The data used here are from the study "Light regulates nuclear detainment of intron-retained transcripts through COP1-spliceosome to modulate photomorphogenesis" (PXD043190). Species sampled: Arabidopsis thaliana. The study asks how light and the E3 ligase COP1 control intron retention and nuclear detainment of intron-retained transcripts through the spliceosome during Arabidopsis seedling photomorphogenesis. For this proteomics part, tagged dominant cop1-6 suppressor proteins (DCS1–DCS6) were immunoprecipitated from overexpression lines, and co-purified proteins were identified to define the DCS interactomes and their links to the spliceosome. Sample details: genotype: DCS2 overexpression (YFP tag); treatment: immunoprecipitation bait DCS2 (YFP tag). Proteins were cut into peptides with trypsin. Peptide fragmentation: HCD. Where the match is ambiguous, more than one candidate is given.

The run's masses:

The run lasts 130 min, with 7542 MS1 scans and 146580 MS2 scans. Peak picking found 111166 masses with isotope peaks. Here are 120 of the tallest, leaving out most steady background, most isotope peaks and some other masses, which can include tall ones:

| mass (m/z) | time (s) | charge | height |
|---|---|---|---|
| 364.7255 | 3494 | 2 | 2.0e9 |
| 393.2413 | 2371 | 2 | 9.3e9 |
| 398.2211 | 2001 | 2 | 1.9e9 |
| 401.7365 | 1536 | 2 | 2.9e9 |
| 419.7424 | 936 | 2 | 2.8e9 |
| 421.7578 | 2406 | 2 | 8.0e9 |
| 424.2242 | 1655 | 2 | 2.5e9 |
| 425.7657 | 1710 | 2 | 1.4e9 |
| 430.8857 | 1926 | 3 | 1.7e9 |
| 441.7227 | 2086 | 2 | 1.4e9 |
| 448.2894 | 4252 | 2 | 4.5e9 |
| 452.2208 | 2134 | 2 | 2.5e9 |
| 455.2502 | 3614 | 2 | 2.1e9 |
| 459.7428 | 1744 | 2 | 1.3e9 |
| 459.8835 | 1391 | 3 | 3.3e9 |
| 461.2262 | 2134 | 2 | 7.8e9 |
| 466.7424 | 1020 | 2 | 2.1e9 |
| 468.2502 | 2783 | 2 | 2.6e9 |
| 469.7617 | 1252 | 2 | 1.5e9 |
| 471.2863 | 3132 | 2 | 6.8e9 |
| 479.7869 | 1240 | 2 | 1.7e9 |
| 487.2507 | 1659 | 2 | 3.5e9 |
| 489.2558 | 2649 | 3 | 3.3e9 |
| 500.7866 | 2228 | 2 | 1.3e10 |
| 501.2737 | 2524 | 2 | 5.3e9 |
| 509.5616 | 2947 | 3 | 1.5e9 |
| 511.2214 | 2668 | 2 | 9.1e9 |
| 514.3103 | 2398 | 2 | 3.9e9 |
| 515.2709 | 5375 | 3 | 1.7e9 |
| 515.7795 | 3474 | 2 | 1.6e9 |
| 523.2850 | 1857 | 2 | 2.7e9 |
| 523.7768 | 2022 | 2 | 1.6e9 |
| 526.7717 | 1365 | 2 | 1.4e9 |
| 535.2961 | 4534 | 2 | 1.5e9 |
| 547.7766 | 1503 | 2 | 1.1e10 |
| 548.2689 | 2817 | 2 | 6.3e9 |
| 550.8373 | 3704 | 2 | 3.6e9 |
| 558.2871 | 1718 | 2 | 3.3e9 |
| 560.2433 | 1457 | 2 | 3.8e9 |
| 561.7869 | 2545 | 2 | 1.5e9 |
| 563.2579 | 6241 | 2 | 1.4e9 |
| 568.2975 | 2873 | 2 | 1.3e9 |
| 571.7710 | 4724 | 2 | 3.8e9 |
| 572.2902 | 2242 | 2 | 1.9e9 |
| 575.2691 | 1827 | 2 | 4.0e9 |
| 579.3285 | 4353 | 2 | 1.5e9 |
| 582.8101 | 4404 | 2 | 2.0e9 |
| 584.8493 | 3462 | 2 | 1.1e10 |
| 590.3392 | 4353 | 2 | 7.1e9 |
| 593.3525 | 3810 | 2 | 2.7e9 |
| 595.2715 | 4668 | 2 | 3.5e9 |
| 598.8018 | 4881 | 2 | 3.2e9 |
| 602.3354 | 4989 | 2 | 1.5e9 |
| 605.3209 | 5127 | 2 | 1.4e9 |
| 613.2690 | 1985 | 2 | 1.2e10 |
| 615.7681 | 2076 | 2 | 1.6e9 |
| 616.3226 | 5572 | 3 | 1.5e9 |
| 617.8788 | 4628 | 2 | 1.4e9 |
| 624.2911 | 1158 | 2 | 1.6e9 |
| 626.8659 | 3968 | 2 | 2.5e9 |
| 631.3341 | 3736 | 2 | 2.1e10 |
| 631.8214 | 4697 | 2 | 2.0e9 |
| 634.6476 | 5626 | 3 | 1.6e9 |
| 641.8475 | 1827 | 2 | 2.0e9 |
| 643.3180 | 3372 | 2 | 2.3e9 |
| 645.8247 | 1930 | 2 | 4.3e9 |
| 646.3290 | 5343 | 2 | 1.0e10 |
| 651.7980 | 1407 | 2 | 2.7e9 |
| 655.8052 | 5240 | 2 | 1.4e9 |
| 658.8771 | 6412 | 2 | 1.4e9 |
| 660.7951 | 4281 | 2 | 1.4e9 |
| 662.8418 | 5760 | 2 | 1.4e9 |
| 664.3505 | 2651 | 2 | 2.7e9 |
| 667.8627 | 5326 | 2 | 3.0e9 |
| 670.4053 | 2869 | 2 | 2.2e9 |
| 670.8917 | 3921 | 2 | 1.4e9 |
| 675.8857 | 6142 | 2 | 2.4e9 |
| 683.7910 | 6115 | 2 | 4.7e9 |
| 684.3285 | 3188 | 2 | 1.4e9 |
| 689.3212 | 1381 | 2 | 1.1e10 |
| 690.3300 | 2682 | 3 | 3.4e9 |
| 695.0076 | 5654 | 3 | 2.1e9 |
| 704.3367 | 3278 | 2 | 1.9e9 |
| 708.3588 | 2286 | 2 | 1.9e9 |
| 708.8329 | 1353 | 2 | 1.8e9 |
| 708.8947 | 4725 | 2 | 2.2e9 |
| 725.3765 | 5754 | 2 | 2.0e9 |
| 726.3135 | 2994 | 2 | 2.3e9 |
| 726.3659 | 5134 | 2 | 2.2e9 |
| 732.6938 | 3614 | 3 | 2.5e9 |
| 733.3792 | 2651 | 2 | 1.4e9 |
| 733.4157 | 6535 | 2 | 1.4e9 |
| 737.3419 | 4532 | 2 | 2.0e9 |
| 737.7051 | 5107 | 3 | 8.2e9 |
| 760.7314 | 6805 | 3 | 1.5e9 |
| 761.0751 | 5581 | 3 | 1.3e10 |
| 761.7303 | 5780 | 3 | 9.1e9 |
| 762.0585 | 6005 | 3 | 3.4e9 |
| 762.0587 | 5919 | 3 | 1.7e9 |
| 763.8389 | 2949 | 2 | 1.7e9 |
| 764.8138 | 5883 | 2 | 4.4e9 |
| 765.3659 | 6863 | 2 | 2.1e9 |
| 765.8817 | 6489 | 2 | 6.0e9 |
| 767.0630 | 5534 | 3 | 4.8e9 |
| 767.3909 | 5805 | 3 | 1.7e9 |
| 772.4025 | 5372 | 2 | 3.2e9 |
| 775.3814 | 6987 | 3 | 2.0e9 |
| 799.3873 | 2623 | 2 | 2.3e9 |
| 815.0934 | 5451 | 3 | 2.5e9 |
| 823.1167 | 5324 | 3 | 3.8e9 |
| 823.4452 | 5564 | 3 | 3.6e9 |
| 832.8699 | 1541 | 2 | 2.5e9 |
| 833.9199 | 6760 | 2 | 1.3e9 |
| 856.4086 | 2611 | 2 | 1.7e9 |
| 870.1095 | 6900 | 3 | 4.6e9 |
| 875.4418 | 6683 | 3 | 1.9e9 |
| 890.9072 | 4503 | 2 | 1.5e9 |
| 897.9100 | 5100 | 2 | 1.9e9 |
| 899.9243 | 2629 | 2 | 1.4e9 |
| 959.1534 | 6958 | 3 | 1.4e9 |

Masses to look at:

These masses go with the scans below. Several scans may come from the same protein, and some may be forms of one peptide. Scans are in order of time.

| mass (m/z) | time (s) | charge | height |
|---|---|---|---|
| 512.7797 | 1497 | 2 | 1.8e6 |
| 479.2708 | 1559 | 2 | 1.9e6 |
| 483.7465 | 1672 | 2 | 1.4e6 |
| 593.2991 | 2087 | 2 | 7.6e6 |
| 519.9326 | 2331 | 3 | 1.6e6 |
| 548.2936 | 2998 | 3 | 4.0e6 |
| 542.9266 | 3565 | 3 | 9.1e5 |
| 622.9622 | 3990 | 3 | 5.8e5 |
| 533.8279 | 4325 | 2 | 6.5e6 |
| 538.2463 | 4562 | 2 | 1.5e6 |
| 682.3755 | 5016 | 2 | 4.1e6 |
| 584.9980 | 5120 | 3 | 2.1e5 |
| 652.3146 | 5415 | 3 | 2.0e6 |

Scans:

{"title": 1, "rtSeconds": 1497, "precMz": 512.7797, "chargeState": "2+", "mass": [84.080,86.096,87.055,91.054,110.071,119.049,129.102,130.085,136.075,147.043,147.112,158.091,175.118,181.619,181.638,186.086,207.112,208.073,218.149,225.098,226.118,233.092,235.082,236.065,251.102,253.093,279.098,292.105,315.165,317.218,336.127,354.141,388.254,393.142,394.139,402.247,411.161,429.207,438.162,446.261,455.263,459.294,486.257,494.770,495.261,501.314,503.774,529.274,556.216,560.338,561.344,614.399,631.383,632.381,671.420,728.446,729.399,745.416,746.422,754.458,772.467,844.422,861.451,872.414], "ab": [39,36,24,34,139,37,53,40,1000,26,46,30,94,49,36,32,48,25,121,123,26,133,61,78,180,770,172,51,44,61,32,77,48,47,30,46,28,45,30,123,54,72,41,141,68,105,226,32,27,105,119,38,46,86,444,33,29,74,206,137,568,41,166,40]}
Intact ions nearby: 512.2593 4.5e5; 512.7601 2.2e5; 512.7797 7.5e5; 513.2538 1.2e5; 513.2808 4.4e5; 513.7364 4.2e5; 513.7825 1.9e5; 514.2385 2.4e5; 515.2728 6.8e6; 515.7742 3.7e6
Fragment matches: 175.12 [y1+ +R], 402.25 [y3+ +QV], 501.31 [y4+ +V], 614.40 [y5+ +I], 671.42 [y6+ +G], 772.47 [y7+ +T], 455.26 [y8++ +H], 253.09 [b2+ +DH], 354.14 [b3+ +T], 411.16 [b4+ +G], 158.09 [y1-NH3+], 754.46 [y7-H2O+], 446.26 [y8-H2O++], 235.08 [b2-H2O+], 336.13 [b3-H2O+], 225.10 [a2+], 503.77 [precursor-H2O++], 86.10 [L/I immonium], 110.07 [H immonium]
Candidate peptides: {"DHTGIVQVR": 0.99}

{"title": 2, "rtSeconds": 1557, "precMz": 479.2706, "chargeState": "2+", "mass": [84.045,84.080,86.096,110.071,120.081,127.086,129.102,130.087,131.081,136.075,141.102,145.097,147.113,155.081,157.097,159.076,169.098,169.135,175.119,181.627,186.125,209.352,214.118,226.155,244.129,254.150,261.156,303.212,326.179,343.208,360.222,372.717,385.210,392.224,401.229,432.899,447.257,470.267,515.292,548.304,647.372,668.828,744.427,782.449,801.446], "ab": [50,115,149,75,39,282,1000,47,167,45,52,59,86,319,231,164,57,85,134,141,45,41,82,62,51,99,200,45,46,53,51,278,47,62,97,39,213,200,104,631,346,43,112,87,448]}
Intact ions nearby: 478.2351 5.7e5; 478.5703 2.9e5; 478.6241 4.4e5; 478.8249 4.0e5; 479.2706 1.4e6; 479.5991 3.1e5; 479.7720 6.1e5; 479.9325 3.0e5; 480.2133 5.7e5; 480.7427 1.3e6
Fragment matches: 147.11 [y1+ +K], 261.16 [y2+ +N], 360.22 [y3+ +V], 447.26 [y4+ +S], 548.30 [y5+ +T], 647.37 [y6+ +V], 744.43 [y7+ +P], 372.72 [y7++], 801.45 [y8+ +G], 401.23 [y8++], 157.10 [b2+ +GV], 214.12 [b3+ +G], 130.09 [y1-NH3+], 244.13 [y2-NH3+], 129.10 [a2+], 186.13 [a3+], 470.27 [precursor-H2O++], 127.09 [int GP-CO], 155.08 [int GP], 254.15 [int VGP], 385.21 [int PVTS], 84.08 [K-NH3 immonium]
Candidate peptides: {"GVGPVTSVNK": 0.99}

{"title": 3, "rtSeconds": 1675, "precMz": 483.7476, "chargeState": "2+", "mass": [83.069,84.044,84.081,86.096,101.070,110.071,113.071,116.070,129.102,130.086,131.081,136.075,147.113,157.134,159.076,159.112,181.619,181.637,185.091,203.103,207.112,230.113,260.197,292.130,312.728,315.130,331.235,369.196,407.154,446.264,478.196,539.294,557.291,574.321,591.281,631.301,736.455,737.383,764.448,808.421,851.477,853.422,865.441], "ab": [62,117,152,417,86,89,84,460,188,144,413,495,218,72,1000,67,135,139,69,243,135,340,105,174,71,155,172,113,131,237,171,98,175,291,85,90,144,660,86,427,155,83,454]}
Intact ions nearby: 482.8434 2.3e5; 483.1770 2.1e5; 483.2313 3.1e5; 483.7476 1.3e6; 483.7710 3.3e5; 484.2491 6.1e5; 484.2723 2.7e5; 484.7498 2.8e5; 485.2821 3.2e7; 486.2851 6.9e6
Fragment matches: 147.11 [y1+ +K], 260.20 [y2+ +L], 331.24 [y3+ +A], 446.26 [y4+ +D], 574.32 [y5+ +Q], 737.38 [y6+ +Y], 369.20 [y6++], 808.42 [y7+ +A], 865.44 [y8+ +G], 159.08 [b2+ +TG], 230.11 [b3+ +A], 129.10 [y1-H2O+], 130.09 [y1-NH3+], 557.29 [y5-NH3+], 131.08 [a2+], 292.13 [int YQ], 315.13 [int QDA], 407.15 [int YQD], 478.20 [int AYQD], 84.04 [Q-NH3 immonium], 84.08 [K-NH3 immonium], 86.10 [L/I immonium], 101.07 [Q immonium], 136.08 [Y immonium]
Candidate peptides: {"TGAYQDALK": 0.99}

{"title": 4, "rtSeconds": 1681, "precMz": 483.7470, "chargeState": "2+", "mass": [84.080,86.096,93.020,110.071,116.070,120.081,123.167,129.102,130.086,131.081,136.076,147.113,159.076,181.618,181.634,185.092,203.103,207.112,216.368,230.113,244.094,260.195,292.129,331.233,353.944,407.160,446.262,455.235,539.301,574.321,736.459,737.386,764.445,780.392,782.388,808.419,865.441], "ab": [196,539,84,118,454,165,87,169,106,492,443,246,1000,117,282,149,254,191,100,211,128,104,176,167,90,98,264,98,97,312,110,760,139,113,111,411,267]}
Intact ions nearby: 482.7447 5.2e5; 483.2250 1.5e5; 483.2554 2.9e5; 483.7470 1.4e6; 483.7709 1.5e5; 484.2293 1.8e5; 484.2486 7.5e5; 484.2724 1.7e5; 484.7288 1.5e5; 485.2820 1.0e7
The same precursor as scan 3 and at about the same time. Recurring here: scan 3's y1+, y2+, y3+, y4+, y5+, y6+, y7+ and y8+.
Fragment matches: 147.11 [y1+ +K], 260.20 [y2+ +L], 331.23 [y3+ +A], 446.26 [y4+ +D], 574.32 [y5+ +Q], 737.39 [y6+ +Y], 808.42 [y7+ +A], 865.44 [y8+ +G], 159.08 [b2+ +TG], 230.11 [b3+ +A], 129.10 [y1-H2O+], 130.09 [y1-NH3+], 131.08 [a2+], 244.09 [int QD], 292.13 [int YQ], 84.08 [K-NH3 immonium], 86.10 [L/I immonium], 136.08 [Y immonium]
Candidate peptides: {"TGAYQDALK": 0.99}

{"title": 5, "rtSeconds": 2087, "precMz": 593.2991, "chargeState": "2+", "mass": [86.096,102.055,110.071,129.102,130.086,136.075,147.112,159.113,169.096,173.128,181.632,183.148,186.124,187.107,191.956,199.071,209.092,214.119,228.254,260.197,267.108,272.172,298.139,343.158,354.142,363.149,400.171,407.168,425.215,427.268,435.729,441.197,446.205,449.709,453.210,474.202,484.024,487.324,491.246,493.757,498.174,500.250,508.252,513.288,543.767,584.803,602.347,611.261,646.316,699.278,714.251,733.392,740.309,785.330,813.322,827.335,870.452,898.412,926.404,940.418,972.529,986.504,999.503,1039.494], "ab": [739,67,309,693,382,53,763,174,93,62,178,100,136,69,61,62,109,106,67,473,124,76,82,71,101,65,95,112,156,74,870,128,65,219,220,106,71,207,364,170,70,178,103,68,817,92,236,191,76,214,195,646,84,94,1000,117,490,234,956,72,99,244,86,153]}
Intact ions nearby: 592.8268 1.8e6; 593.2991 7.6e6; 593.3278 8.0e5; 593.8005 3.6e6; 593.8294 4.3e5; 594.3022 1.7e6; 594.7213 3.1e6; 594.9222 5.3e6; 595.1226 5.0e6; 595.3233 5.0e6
Fragment matches: 147.11 [y1+ +K], 260.20 [y2+ +I], 487.32 [y4+ +NI], 602.35 [y5+ +D], 733.39 [y6+ +M], 870.45 [y7+ +H], 435.73 [y7++], 999.50 [y8+ +E], 500.25 [y8++], 543.77 [y9++ +S], 187.11 [b2+ +VS], 453.21 [b4+ +EH], 699.28 [b6+ +MD], 813.32 [b7+ +N], 407.17 [b7++], 926.40 [b8+ +I], 1039.49 [b9+ +I], 129.10 [y1-H2O+], 130.09 [y1-NH3+], 491.25 [y8-H2O++], 169.10 [b2-H2O+], 298.14 [b3-H2O+], 159.11 [a2+], 425.22 [a4+], 785.33 [a7+], 898.41 [a8+], 267.11 [int EH], 354.14 [int SEH], 474.20 [int MDNI], 498.17 [int HMDN], 86.10 [L/I immonium], 102.06 [E immonium], 110.07 [H immonium]
Candidate peptides: {"VSEHMDNIIK": 0.99}

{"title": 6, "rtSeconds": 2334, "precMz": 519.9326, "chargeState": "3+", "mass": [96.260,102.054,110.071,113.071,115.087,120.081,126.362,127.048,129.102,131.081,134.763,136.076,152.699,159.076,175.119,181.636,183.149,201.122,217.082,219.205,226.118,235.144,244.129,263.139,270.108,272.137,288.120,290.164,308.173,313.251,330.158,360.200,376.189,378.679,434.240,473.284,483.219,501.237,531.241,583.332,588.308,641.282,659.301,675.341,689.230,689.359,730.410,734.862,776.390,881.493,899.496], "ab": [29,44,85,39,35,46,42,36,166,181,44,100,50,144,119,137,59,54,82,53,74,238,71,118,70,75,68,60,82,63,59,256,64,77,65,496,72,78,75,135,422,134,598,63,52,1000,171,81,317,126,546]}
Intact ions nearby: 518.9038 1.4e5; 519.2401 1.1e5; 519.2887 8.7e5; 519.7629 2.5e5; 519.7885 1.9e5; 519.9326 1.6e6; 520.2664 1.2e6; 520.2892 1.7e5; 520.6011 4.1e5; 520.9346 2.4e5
Fragment matches: 175.12 [y1+ +R], 360.20 [y3+ +AN], 473.28 [y4+ +L], 588.31 [y5+ +D], 689.36 [y6+ +T], 899.50 [y8+ +PL], 159.08 [b2+ +AS], 288.12 [b3+ +E], 531.24 [b5+ +DK], 659.30 [b6+ +Q], 330.16 [b6++], 378.68 [b7++ +P], 272.14 [y2-NH3+], 881.49 [y8-H2O+], 270.11 [b3-H2O+], 131.08 [a2+], 217.08 [int SE], 226.12 [int QP], 244.13 [int DK], 102.05 [E immonium]
Candidate peptides: {"ASEDKQPLTDLANR": 0.99}

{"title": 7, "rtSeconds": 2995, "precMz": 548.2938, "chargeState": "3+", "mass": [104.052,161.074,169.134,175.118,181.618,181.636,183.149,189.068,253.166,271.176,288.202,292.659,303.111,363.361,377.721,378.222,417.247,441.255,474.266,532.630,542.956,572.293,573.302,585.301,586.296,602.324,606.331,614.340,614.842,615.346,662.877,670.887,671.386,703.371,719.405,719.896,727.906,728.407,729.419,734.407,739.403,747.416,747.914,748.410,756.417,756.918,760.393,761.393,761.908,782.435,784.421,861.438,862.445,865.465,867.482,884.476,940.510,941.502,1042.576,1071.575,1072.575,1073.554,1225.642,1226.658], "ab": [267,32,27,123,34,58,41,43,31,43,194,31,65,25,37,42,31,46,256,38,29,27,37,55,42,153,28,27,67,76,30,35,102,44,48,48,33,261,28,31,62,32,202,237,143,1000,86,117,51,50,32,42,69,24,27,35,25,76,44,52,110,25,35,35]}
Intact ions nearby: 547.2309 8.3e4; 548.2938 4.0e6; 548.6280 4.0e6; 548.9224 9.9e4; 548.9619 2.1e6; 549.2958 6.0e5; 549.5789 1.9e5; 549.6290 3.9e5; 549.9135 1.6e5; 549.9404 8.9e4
Fragment matches: 175.12 [y1+ +R], 288.20 [y2+ +I], 417.25 [y3+ +E], 474.27 [y4+ +G], 602.32 [y5+ +Q], 703.37 [y6+ +T], 760.39 [y7+ +G], 861.44 [y8+ +T], 1071.58 [y10+ +PL], 614.34 [y11++ +R], 670.89 [y12++ +L], 727.91 [y13++ +N], 756.42 [y14++ +G], 189.07 [b2+ +MG], 303.11 [b3+ +N], 572.29 [b5+ +LR], 782.44 [b7+ +PL], 585.30 [b11++], 271.18 [y2-NH3+], 292.66 [y5-H2O++], 747.42 [y14-H2O++], 865.47 [b8-H2O+], 161.07 [a2+], 441.26 [int GNLR], 104.05 [M immonium]
Candidate peptides: {"MGNLRPLTGTQGEIR": 0.99}

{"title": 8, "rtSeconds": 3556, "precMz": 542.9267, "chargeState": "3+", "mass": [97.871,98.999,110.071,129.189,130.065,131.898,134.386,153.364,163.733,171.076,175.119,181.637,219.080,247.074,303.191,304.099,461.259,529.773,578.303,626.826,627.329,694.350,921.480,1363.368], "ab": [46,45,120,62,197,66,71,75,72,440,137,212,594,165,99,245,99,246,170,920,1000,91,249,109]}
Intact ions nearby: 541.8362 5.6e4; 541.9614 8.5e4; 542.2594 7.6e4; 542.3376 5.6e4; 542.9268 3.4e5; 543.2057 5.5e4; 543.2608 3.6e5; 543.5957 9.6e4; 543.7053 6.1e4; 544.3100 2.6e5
Fragment matches: 175.12 [y1+ +R], 694.35 [y6+], 921.48 [y9+ +GGI], 529.77 [y10++ +H], 578.30 [y11++ +P], 626.83 [y12++ +P], 247.07 [b2+ +DM], 304.10 [b3+ +G], 219.08 [a2+], 110.07 [H immonium], 627.33 [y12++ M+1]
Candidate peptides: {"DMGAPPHGGIAYGLDR": 0.99}

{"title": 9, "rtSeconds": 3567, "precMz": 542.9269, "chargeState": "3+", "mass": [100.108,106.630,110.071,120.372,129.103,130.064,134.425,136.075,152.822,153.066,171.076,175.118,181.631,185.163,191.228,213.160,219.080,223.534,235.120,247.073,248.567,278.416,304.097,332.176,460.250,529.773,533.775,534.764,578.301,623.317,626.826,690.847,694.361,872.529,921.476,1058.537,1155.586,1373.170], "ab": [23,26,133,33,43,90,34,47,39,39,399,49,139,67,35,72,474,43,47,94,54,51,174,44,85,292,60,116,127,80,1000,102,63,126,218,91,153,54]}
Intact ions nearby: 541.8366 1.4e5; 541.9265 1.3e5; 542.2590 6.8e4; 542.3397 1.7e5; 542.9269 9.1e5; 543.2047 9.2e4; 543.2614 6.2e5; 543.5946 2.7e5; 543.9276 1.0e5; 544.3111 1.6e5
Same precursor as scan 8 and at about the same time. Shared peaks include that scan's b2+, b3+, y1+, y6+, y9+, y10++, y11++ and y12++.
Fragment matches: 175.12 [y1+ +R], 460.25 [y4+ +GLD], 623.32 [y5+ +Y], 694.36 [y6+ +A], 921.48 [y9+ +GGI], 1058.54 [y10+ +H], 529.77 [y10++], 1155.59 [y11+ +P], 578.30 [y11++], 626.83 [y12++ +P], 690.85 [y14++ +GA], 247.07 [b2+ +DM], 304.10 [b3+ +G], 219.08 [a2+], 235.12 [int PH], 110.07 [H immonium], 136.08 [Y immonium]
Candidate peptides: {"DMGAPPHGGIAYGLDR": 0.99}

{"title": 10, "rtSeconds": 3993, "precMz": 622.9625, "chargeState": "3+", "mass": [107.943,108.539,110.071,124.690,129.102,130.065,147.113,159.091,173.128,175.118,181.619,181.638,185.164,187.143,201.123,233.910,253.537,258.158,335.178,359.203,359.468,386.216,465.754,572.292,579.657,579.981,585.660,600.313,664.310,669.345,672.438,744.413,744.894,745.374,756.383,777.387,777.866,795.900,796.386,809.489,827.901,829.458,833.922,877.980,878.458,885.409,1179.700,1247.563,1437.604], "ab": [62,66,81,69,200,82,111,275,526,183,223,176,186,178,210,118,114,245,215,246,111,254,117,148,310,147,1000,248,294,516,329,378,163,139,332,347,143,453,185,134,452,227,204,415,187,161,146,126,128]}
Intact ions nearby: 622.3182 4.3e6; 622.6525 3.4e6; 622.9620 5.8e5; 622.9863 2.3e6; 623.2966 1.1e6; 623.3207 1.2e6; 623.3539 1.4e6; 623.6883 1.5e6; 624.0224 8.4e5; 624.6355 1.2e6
Fragment matches: 175.12 [y1+ +R], 386.22 [y4+ +GPG], 572.29 [y5+ +W], 669.35 [y6+ +P], 335.18 [y6++], 756.38 [y7+ +S], 885.41 [y8+ +E], 796.39 [b8+], 159.09 [W immonium]
Candidate peptides: {"AAKPDEPSWESPWGPGR": 0.90}

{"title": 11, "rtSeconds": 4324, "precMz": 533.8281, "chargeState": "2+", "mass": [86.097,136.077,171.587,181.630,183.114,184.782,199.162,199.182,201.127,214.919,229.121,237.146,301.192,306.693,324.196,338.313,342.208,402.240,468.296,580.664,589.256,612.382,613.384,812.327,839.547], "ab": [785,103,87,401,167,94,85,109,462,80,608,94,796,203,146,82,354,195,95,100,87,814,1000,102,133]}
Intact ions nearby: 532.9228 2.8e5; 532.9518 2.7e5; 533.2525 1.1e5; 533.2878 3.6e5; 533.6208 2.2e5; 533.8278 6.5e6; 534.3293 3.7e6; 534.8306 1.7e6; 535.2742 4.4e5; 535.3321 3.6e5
Fragment matches: 301.19 [y3+ +PGK], 402.24 [y4+ +T], 612.38 [y6+ +PI], 306.69 [y6++], 229.12 [b2+ +EV], 342.21 [b3+ +L], 324.20 [b3-H2O+], 201.13 [a2+], 86.10 [L/I immonium]
Candidate peptides: {"EVLIPITPGK": 0.99}

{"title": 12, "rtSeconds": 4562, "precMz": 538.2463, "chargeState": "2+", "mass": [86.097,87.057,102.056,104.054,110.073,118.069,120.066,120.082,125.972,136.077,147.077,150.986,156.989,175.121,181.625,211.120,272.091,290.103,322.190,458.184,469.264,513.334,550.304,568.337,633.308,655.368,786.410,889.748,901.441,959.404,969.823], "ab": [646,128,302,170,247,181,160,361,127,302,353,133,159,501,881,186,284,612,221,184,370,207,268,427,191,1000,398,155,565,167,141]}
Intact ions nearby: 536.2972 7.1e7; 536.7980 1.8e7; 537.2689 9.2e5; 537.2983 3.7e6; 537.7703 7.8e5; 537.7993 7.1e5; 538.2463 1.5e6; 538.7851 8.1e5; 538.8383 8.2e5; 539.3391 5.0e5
Fragment matches: 175.12 [y1+ +R], 322.19 [y2+ +F], 469.26 [y3+ +F], 568.34 [y4+ +V], 655.37 [y5+ +S], 786.41 [y6+ +M], 901.44 [y7+ +D], 290.10 [b3+ +SSD], 272.09 [b3-H2O+], 147.08 [a2+], 104.05 [M immonium], 120.08 [F immonium]
Candidate peptides: {"SSDMSVFFR": 0.99}

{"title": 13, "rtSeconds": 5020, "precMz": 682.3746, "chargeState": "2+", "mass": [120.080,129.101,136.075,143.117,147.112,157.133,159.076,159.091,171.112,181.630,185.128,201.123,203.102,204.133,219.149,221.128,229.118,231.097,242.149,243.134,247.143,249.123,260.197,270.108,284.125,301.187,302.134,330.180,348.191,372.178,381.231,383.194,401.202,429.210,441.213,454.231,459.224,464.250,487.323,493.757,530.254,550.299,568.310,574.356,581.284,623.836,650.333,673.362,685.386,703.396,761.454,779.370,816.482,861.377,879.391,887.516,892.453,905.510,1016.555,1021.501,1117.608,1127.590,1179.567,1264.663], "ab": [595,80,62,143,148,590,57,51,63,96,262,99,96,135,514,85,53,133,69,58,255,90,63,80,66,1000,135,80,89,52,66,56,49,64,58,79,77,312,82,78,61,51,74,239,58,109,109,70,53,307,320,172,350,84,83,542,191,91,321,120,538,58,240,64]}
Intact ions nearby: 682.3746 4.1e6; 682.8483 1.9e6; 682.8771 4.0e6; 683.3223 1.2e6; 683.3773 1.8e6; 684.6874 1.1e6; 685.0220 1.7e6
Fragment matches: 147.11 [y1+ +K], 260.20 [y2+ +I], 487.32 [y5+ +GGI], 574.36 [y6+ +S], 703.40 [y7+ +E], 816.48 [y8+ +L], 887.52 [y9+ +A], 1016.56 [y10+ +E], 1117.61 [y11+ +T], 1264.66 [y12+ +F], 247.14 [b2+ +VF], 348.19 [b3+ +T], 129.10 [y1-H2O+], 685.39 [y7-H2O+], 550.30 [y11-H2O++], 623.84 [y12-H2O++], 330.18 [b3-H2O+], 459.22 [b4-H2O+], 530.25 [b5-H2O+], 219.15 [a2+], 143.12 [int GI-CO], 171.11 [int GI], 203.10 [int TE-CO], 221.13 [int FT-CO], 231.10 [int TE], 243.13 [int LE], 249.12 [int FT], 284.13 [int TEA-H2O], 302.13 [int TEA], 401.20 [int ALES], 120.08 [F immonium]
Candidate peptides: {"VFTEALESGGIIK": 0.99}
Another precursor seems to contribute: ALGTEIEWYPGK/2 at m/z 682.35, with 185.13 [b2+], 204.13 [y2+], 242.15 [b3+], 301.19 [y3+], 464.25 [y4+], 650.33 [y5+], 779.37 [y6+], 892.45 [y7+], 1021.50 [y8+], 1179.57 [y10+]

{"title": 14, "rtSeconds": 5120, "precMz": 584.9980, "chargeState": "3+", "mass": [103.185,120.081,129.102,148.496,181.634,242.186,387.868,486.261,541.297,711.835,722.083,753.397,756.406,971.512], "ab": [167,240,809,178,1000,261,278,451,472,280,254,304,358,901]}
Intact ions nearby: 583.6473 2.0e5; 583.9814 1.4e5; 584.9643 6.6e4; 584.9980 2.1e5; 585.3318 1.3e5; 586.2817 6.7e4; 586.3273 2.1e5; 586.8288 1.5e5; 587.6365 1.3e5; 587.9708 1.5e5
Fragment matches: 971.51 [y8+], 486.26 [y8++], 756.41 [y13++], 242.19 [b2+ +KL], 541.30 [b5+ +PSD], 129.10 [y1-H2O+]
Candidate peptides: {"KLPSDKIPGWLGQWK": 0.60}

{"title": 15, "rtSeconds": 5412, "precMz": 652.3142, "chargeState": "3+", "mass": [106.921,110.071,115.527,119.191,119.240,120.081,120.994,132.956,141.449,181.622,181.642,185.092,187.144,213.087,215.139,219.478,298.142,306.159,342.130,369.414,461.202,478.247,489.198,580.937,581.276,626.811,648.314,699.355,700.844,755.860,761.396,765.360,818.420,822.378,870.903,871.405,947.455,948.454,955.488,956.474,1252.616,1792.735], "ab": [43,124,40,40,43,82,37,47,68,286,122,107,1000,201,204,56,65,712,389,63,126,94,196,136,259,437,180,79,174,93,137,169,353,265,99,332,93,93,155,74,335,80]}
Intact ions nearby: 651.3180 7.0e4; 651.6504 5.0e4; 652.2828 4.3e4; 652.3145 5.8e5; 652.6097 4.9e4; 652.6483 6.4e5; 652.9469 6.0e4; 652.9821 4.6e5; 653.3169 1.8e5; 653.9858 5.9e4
Fragment matches: 306.16 [y2+ +MR], 648.31 [y5+ +IND], 761.40 [y6+ +L], 818.42 [y7+ +G], 955.49 [y8+ +H], 478.25 [y8++], 1252.62 [y11+ +PEA], 626.81 [y11++], 822.38 [y14++ +DEF], 870.90 [y15++ +P], 580.94 [y15+++], 215.14 [b2+ +TL], 755.86 [y13-H2O++], 187.14 [a2+], 185.09 [int PD-CO], 213.09 [int PD], 298.14 [int PEA], 342.13 [int PDE], 489.20 [int PDEF], 110.07 [H immonium], 120.08 [F immonium], 581.28 [y15+++ M+1]
Candidate peptides: {"TLPDEFPEAHGLINDMR": 0.99}

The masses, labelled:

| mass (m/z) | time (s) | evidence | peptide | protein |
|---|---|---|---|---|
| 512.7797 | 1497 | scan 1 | DHTGIVQVR | At4g33760 |
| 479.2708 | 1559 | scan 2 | GVGPVTSVNK | At4g33760 |
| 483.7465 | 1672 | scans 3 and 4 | TGAYQDALK | At5g38830 |
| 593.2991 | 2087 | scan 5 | VSEHMDNIIK | At5g38830 |
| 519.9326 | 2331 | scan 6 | ASEDKQPLTDLANR | PNSL3 |
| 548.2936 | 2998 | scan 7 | MGNLRPLTGTQGEIR | PER22 |
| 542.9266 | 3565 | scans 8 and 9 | DMGAPPHGGIAYGLDR | At4g33760 |
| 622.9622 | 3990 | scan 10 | AAKPDEPSWESPWGPGR | At5g38830 |
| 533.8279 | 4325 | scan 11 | EVLIPITPGK | At5g38830 |
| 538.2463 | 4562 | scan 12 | SSDMSVFFR | PER22 |
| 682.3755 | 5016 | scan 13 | VFTEALESGGIIK | At4g33760 |
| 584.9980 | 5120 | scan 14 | KLPSDKIPGWLGQWK (uncertain) | Multiple inositol polyphosphate phosphatase 1 (A0A7G2DS08), if the peptide is right |
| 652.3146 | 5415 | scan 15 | TLPDEFPEAHGLINDMR | At4g33760 |

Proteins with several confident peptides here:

- Scans 1, 2, 8, 9, 13 and 15: 5 peptides of Aspartate--tRNA ligase, chloroplastic/mitochondrial (At4g33760, F4JJT9). These scans cover residues 113-138, 389-401, 478-487 and 602-617 of its 664 residues.
- Scans 3, 4, 5, 10 and 11: 4 peptides of Cysteine--tRNA ligase 2, cytoplasmic (At5g38830, B3LFA4). These scans cover residues 19-28, 120-129, 191-207 and 381-389 of its 511 residues.
- Scans 7 and 12: 2 peptides of Peroxidase 22 (PER22, P24102). These scans cover residues 295-303 and 312-326 of its 349 residues.